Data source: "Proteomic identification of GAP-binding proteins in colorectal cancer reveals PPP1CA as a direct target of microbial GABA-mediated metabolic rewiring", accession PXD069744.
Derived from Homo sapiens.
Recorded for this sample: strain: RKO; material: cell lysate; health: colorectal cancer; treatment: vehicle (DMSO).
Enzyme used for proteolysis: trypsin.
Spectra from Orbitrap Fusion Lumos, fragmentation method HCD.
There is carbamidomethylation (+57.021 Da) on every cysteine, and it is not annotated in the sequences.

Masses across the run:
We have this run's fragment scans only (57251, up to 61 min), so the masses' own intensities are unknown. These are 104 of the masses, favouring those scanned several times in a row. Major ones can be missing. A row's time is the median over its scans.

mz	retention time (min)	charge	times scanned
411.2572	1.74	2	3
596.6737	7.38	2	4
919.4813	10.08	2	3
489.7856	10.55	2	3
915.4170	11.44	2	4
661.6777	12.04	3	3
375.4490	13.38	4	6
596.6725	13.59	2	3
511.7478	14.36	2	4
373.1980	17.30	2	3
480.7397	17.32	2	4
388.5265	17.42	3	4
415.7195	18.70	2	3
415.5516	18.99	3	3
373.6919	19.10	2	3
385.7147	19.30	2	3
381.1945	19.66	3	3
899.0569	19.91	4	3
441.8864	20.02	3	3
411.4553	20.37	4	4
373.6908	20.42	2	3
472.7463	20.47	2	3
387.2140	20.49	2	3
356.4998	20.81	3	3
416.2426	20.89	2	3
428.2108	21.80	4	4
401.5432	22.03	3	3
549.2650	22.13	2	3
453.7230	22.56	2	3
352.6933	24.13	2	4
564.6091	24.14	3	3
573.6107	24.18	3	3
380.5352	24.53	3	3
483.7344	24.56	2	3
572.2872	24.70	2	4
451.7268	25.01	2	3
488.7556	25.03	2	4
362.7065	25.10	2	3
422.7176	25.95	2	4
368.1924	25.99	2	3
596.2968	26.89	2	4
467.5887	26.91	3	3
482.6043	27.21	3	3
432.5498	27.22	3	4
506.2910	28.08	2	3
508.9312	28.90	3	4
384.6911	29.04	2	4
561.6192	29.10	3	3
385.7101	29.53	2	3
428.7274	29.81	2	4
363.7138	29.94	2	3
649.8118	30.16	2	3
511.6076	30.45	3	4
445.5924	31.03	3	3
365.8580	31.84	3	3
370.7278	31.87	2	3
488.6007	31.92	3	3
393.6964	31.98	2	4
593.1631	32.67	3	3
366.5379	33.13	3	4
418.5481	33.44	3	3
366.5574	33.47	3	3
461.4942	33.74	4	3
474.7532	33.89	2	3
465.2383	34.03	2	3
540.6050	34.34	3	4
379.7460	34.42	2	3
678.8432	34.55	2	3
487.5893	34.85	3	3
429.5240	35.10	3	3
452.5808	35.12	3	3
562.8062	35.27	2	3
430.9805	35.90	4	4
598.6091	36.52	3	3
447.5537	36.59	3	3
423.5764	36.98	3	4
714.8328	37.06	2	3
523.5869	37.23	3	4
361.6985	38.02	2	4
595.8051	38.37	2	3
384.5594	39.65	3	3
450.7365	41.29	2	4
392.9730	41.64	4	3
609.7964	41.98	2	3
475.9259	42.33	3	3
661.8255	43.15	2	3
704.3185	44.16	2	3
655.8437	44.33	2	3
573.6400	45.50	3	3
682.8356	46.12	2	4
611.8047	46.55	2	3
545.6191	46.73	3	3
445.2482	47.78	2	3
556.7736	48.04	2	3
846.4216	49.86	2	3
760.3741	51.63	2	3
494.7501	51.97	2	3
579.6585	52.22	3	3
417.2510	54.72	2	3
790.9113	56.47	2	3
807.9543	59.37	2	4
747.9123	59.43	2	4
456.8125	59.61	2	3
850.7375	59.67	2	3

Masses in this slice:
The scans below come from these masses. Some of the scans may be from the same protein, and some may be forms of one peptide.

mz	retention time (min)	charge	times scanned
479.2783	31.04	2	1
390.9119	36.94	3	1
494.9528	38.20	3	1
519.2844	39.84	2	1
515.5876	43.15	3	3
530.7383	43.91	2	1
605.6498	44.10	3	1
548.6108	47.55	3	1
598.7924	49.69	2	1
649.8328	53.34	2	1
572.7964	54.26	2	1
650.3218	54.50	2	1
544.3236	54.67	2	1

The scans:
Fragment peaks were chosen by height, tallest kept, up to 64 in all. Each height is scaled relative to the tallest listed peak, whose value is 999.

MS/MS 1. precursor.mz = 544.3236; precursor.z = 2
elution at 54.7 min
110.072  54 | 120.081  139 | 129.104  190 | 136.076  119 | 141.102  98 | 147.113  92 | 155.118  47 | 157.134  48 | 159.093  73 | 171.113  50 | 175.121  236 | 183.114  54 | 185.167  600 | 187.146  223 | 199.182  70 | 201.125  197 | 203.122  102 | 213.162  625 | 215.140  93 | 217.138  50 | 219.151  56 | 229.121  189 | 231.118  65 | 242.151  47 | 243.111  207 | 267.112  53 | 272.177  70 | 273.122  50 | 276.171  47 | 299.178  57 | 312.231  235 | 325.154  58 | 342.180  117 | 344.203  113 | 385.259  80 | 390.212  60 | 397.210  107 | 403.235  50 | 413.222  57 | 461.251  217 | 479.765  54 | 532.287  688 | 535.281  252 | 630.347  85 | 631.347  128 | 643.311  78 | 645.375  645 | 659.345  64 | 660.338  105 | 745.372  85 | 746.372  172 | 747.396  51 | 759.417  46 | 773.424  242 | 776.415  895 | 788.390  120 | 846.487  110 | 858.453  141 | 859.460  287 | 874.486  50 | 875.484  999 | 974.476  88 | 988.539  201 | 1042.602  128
Match: VLVMLAAQSR (99%)
Assigned peaks: 175.121 y1, 390.212 y3, 461.251 y4, 532.287 y5, 645.375 y6, 776.415 y7, 875.484 y8, 213.162 b2, 312.231 b3, 858.453 y8-NH3, 185.167 a2, 203.122 internal VM-CO, 231.118 internal VM, 344.203 internal LVM

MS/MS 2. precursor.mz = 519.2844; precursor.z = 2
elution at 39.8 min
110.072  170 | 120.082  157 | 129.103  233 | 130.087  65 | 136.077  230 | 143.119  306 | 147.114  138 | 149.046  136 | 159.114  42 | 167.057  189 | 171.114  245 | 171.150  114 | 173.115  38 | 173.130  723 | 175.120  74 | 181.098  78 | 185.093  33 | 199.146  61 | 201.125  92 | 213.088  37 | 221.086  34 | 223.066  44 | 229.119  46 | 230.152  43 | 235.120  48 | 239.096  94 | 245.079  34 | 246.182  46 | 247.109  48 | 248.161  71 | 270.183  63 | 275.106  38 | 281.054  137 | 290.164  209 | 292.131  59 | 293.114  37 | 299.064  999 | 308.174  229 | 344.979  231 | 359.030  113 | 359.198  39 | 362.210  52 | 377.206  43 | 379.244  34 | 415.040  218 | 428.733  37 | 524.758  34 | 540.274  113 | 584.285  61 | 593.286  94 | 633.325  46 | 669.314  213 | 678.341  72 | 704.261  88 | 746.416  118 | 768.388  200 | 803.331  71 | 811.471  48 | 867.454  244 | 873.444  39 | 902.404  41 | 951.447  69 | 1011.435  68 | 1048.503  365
Match: AVVVEYETK (99%)
Assigned peaks: 147.114 y1, 248.161 y2, 377.206 y3, 540.274 y4, 669.314 y5, 768.388 y6, 867.454 y7, 171.114 b2, 270.183 b3, 129.103 y1-H2O, 130.087 y1-NH3, 230.152 y2-H2O, 359.198 y3-H2O, 873.444 b8-H2O, 143.119 a2, 136.077 Y immonium

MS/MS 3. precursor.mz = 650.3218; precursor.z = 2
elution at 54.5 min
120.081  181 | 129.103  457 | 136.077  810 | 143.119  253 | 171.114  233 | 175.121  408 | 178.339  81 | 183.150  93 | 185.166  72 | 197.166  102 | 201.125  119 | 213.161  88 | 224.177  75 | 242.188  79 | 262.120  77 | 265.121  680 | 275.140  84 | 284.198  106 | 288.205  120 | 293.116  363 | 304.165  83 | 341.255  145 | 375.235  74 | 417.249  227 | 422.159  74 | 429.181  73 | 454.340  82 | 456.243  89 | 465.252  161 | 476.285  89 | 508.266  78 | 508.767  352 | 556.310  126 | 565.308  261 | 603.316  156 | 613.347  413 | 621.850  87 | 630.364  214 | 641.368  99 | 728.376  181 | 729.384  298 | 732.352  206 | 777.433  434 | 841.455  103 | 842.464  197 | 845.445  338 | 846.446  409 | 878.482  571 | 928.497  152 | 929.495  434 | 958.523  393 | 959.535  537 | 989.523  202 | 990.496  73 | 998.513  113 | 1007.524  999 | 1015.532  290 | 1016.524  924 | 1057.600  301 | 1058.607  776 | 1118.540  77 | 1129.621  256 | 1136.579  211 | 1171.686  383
Match: YQ[+0.9840]ETFNVIER (99%)
Assigned peaks: 175.121 y1, 304.165 y2, 417.249 y3, 630.364 y5, 777.433 y6, 878.482 y7, 1007.524 y8, 1136.579 y9, 293.116 b2, 422.159 b3, 989.523 y8-H2O, 990.496 y8-NH3, 265.121 a2, 120.081 F immonium, 136.077 Y immonium

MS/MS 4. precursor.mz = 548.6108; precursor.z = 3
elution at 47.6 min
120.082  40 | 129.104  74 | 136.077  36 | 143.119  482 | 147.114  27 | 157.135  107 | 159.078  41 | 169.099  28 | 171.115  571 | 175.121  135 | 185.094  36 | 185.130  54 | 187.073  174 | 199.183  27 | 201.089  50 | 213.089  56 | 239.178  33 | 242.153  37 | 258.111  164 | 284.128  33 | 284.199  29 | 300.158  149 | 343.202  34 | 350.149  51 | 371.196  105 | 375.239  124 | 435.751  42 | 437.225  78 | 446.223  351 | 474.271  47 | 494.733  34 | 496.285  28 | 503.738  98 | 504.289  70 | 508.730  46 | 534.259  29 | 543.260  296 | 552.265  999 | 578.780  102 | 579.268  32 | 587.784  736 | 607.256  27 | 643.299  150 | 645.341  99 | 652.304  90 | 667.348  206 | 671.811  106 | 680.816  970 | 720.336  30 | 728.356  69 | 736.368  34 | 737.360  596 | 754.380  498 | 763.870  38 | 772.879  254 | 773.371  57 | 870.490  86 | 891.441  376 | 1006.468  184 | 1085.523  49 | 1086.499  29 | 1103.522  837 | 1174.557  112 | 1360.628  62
Match: VALGEAPDHSYESLR (99%)
Assigned peaks: 175.121 y1, 375.239 y3, 667.348 y5, 754.380 y6, 891.441 y7, 446.223 y7++, 1006.468 y8, 503.738 y8++, 1103.522 y9, 552.265 y9++, 1174.557 y10, 587.784 y10++, 652.304 y11++, 1360.628 y12, 680.816 y12++, 737.360 y13++, 772.879 y14++, 171.115 b2, 284.199 b3, 736.368 y6-H2O, 494.733 y8-H2O++, 1086.499 y9-NH3, 543.260 y9-H2O++, 578.780 y10-H2O++, 579.268 y10-NH3++, 643.299 y11-H2O++, 671.811 y12-H2O++, 728.356 y13-H2O++, 763.870 y14-H2O++, 143.119 a2, 157.135 internal AL-CO, 159.078 internal GE-CO, 169.099 internal AP, 185.094 internal PD-CO, 185.130 internal AL, 187.073 internal GE, 201.089 internal EA, 213.089 internal PD, 242.153 internal ALG, 258.111 internal GEA, 284.128 internal APD, 300.158 internal LGE, 350.149 internal PDH, 371.196 internal ALGE, 136.077 Y immonium

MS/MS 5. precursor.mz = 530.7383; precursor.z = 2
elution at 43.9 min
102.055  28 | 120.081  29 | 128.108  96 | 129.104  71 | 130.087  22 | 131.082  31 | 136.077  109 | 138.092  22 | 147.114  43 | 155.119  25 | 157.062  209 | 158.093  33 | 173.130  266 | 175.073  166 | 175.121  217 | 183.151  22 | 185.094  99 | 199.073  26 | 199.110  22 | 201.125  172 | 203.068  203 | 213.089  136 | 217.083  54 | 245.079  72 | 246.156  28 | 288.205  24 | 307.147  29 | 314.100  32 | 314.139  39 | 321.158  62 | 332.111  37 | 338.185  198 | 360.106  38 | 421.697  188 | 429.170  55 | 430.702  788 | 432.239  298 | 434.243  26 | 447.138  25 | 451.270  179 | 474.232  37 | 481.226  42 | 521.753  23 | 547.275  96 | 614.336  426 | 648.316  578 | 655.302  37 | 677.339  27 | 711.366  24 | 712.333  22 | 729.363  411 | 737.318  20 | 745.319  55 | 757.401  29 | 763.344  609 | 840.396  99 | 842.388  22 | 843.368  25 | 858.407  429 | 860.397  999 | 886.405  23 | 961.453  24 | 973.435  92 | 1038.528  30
Match: SDEDYLYR (99%)
Assigned peaks: 175.121 y1, 338.185 y2, 451.270 y3, 614.336 y4, 729.363 y5, 858.407 y6, 973.435 y7, 203.068 b2, 332.111 b3, 447.138 b4, 158.093 y1-NH3, 321.158 y2-NH3, 434.243 y3-NH3, 712.333 y5-NH3, 840.396 y6-H2O, 314.100 b3-H2O, 175.073 a2, 360.106 internal DED, 102.055 E immonium, 136.077 Y immonium
Likely co-fragmented peptide: VTPDTDWAR, charge 2, m/z 530.76; its peaks: 201.125 b2, 246.156 y2, 432.239 y3, 648.316 y5, 763.344 y6, 860.397 y7, 886.405 b8

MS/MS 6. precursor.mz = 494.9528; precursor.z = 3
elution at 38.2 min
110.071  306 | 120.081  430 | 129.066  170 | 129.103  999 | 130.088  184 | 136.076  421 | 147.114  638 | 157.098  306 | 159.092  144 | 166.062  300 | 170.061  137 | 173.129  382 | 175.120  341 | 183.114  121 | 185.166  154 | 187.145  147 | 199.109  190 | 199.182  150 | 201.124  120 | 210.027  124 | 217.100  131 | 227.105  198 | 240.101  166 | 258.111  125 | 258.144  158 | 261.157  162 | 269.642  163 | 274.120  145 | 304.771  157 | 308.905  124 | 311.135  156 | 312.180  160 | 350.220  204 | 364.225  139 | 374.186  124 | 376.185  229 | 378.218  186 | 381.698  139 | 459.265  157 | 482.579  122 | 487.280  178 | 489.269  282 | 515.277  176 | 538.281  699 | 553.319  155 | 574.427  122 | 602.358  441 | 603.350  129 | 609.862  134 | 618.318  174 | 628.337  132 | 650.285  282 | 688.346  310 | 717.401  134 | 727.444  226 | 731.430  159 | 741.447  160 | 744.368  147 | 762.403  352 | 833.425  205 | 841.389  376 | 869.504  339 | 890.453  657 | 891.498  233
Match: [+27.9949]-HVLHVQLNRPNK (85%) / another sequence or form (15%)
Assigned peaks: 147.114 y1, 261.157 y2, 741.447 y6, 869.504 y7, 553.319 y9++, 609.862 y10++, 166.062 b1, 378.218 b3, 515.277 b4, 258.144 b4++, 129.103 y1-H2O, 130.088 y1-NH3, 350.220 a3, 487.280 a4, 489.269 parent-NH3+++, 110.071 H immonium

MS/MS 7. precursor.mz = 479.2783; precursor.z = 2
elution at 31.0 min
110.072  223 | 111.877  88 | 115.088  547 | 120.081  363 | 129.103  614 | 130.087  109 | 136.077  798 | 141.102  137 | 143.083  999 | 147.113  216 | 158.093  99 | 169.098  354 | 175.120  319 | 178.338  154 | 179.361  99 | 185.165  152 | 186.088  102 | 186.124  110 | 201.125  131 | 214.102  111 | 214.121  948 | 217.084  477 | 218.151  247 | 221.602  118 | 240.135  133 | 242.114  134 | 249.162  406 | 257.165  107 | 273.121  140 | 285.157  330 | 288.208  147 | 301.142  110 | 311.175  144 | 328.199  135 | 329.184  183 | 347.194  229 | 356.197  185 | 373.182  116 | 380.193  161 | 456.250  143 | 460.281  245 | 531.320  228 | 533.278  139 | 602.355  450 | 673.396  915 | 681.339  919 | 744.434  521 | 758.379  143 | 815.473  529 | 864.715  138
Match: AAAAAQKQAK (90%)
Assigned peaks: 147.113 y1, 218.151 y2, 602.355 y5, 673.396 y6, 744.434 y7, 815.473 y8, 143.083 b2, 214.121 b3, 285.157 b4, 356.197 b5, 129.103 y1-H2O, 130.087 y1-NH3, 201.125 y2-NH3, 328.199 y3-H2O, 329.184 y3-NH3, 115.088 a2, 186.124 a3

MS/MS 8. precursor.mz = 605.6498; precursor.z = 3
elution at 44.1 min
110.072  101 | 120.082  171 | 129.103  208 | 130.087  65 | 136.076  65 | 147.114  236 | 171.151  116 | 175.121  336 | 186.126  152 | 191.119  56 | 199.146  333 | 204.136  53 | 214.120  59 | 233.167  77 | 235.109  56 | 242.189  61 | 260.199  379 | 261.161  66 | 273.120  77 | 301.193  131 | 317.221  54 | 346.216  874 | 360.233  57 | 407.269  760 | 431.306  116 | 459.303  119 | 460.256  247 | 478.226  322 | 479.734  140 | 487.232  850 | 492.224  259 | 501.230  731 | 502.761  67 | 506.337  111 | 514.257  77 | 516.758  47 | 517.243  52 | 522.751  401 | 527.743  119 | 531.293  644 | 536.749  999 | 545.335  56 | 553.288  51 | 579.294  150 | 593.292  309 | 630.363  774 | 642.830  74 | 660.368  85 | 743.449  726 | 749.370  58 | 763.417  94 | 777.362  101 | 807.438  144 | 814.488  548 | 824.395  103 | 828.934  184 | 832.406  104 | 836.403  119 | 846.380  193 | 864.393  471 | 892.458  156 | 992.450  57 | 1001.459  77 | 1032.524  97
Match: GTSDRPYSHALVAGIDR (99%)
Assigned peaks: 175.121 y1, 460.256 y4, 531.293 y5, 630.363 y6, 743.449 y7, 814.488 y8, 828.934 y15++, 517.243 b5, 777.362 b7, 864.393 b8, 1001.459 b9, 501.230 b9++, 536.749 b10++, 593.292 b11++, 642.830 b12++, 273.120 y2-NH3, 846.380 b8-H2O, 492.224 b9-H2O++, 527.743 b10-H2O++, 749.370 a7, 836.403 a8, 110.072 H immonium, 136.076 Y immonium

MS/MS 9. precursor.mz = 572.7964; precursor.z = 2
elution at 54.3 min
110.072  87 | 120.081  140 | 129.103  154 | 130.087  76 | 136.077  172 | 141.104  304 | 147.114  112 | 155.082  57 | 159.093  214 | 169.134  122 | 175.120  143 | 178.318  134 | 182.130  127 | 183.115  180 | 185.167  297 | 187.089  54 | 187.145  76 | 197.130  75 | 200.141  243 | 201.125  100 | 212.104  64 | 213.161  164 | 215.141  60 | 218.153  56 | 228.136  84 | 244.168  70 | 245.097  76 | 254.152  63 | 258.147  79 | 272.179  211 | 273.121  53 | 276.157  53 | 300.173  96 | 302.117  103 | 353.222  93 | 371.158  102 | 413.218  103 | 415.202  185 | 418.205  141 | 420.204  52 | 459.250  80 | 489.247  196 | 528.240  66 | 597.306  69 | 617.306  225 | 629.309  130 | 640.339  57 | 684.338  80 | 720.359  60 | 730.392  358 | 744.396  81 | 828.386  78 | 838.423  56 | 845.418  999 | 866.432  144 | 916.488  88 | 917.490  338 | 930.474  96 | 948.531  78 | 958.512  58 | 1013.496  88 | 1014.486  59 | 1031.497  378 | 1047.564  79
Match: IWDLQAGADR (99%)
Assigned peaks: 175.120 y1, 418.205 y4, 489.247 y5, 617.306 y6, 730.392 y7, 845.418 y8, 1031.497 y9, 300.173 b2, 415.202 b3, 273.121 y2-NH3, 828.386 y8-NH3, 1013.496 y9-H2O, 1014.486 y9-NH3, 838.423 b8-NH3, 272.179 a2, 159.093 W immonium

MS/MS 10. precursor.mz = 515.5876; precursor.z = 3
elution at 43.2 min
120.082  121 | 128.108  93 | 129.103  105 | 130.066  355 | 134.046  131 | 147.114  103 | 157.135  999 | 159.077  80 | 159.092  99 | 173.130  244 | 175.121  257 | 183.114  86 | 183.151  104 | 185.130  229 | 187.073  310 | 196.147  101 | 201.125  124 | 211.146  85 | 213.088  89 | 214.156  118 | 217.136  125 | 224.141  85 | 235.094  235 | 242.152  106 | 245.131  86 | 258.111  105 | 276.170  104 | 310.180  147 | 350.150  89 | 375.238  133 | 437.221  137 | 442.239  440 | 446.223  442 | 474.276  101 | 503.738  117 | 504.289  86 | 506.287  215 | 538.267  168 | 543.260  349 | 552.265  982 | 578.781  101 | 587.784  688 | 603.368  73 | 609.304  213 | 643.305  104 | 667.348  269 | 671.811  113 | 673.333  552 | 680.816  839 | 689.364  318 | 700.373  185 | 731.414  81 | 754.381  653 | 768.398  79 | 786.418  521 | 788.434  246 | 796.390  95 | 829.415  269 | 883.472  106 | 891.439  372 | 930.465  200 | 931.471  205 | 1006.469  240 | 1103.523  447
Against scan 4, this peptide measures about 99.07 Da lighter. Recurring here: that scan's y7, y7++, y8, y8++, y9, y9++, y10++ and y12++. Shifted by that mass: scan 4's b3 to 185.130 (b2 here).
Match: ALGEAPDHSYESLR (99%)
Assigned peaks: 175.121 y1, 375.238 y3, 667.348 y5, 754.381 y6, 891.439 y7, 446.223 y7++, 1006.469 y8, 503.738 y8++, 1103.523 y9, 552.265 y9++, 587.784 y10++, 680.816 y12++, 185.130 b2, 242.152 b3, 437.221 y7-H2O++, 543.260 y9-H2O++, 578.781 y10-H2O++, 643.305 y11-H2O++, 671.811 y12-H2O++, 224.141 b3-H2O, 157.135 a2, 214.156 a3, 159.077 internal GE-CO, 173.130 internal SL-CO, 183.114 internal SL-H2O, 187.073 internal GE, 201.125 internal SL, 213.088 internal PD, 258.111 internal GEA, 350.150 internal PDH

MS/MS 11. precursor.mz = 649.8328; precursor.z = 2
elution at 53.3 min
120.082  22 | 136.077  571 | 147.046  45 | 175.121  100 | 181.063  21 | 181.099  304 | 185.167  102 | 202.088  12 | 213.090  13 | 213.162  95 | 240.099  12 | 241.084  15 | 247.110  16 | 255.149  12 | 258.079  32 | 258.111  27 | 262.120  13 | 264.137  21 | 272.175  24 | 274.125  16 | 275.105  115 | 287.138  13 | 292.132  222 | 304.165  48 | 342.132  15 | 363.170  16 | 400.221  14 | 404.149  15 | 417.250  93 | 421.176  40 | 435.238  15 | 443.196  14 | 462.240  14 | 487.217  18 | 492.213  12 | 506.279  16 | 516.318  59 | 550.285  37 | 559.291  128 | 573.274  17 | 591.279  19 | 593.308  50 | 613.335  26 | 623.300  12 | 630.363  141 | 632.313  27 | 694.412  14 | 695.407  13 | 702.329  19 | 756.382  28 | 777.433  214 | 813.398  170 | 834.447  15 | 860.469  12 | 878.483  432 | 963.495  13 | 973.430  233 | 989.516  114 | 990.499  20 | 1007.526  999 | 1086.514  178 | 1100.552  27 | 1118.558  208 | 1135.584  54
Relative to scan 3, the neutral mass is about 0.98 Da lighter. Shared peaks include that scan's y1, y2, y3, y5, y6, y7 and y8. Shifted by that mass: scan 3's b2 to 292.132, b3 to 421.176, y9 to 1135.584.
Match: YQETFNVIER (90%)
Assigned peaks: 175.121 y1, 304.165 y2, 417.250 y3, 516.318 y4, 630.363 y5, 777.433 y6, 878.483 y7, 1007.526 y8, 1135.584 y9, 292.132 b2, 421.176 b3, 287.138 y2-NH3, 400.221 y3-NH3, 613.335 y5-NH3, 860.469 y7-H2O, 989.516 y8-H2O, 990.499 y8-NH3, 1118.558 y9-NH3, 559.291 y9-H2O++, 274.125 b2-H2O, 275.105 b2-NH3, 404.149 b3-NH3, 264.137 a2, 185.167 internal VI-CO, 213.162 internal VI, 240.099 internal QE-H2O, 258.111 internal QE, 262.120 internal FN, 363.170 internal TFN, 462.240 internal TFNV, 492.213 internal ETFN, 120.082 F immonium, 136.077 Y immonium

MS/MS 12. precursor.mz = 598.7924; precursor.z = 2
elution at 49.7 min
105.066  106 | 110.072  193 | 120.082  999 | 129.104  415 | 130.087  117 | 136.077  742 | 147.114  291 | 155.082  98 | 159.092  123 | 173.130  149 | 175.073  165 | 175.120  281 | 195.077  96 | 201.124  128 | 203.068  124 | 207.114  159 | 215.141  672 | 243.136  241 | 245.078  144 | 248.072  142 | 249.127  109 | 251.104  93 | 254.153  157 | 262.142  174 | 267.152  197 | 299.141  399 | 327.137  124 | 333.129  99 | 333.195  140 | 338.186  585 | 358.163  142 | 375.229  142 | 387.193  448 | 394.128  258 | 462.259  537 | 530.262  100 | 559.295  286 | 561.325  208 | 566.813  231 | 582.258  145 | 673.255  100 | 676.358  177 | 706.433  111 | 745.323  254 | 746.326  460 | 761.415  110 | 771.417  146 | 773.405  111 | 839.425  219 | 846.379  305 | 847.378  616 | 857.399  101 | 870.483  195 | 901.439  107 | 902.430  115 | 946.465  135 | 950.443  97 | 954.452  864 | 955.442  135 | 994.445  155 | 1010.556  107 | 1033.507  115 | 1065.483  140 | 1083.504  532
Match: IQ[+0.9840]DYDVSLDK (99%)
Assigned peaks: 147.114 y1, 262.142 y2, 375.229 y3, 462.259 y4, 561.325 y5, 676.358 y6, 839.425 y7, 954.452 y8, 1083.504 y9, 243.136 b2, 358.163 b3, 129.104 y1-H2O, 130.087 y1-NH3, 1065.483 y9-H2O, 215.141 a2, 394.128 internal DYD, 136.077 Y immonium

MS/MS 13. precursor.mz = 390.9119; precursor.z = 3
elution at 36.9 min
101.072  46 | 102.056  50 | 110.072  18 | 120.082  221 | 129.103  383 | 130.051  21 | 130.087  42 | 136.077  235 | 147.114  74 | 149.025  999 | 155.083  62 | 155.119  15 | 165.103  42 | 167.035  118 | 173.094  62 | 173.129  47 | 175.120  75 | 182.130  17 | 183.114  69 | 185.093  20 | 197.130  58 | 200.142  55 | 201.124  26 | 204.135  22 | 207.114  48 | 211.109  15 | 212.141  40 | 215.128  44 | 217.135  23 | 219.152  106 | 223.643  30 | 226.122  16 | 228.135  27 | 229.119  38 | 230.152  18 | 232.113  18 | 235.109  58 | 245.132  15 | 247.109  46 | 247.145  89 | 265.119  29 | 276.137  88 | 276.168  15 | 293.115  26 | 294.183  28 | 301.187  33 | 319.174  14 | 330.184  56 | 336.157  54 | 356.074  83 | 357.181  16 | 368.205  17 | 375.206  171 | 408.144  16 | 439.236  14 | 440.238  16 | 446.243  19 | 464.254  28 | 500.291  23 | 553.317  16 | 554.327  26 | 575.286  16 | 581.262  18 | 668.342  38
Match: no confident match

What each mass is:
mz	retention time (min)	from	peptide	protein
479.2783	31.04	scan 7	AAAAAQKQAK	MRPS15
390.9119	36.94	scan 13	not assigned	-
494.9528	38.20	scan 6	[+27.9949]-HVLHVQLNRPNK	ECH1
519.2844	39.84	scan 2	AVVVEYETK	POR
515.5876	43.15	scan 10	ALGEAPDHSYESLR	ECH1
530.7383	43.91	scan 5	SDEDYLYR	POR
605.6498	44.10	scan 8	GTSDRPYSHALVAGIDR	RPL27
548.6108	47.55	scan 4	VALGEAPDHSYESLR	ECH1
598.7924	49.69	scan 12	IQ[+0.9840]DYDVSLDK	USP7
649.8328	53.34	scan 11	YQETFNVIER	ECH1
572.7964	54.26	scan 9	IWDLQAGADR	CORO7 (or a close relative)
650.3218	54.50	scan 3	YQ[+0.9840]ETFNVIER	ECH1
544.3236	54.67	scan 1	VLVMLAAQSR	TBRG4

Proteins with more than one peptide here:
- Scans 2 and 5: 2 peptides of NADPH--cytochrome P450 reductase (POR, P16435). These scans cover residues 473-481 and 569-576 of its 677 residues.
- Scans 3, 4, 6, 10 and 11: 4 peptides of Delta(3,5)-Delta(2,4)-dienoyl-CoA isomerase, mitochondrial (ECH1, Q13011). These scans cover residues 45-59, 66-77 and 149-158 of its 328 residues.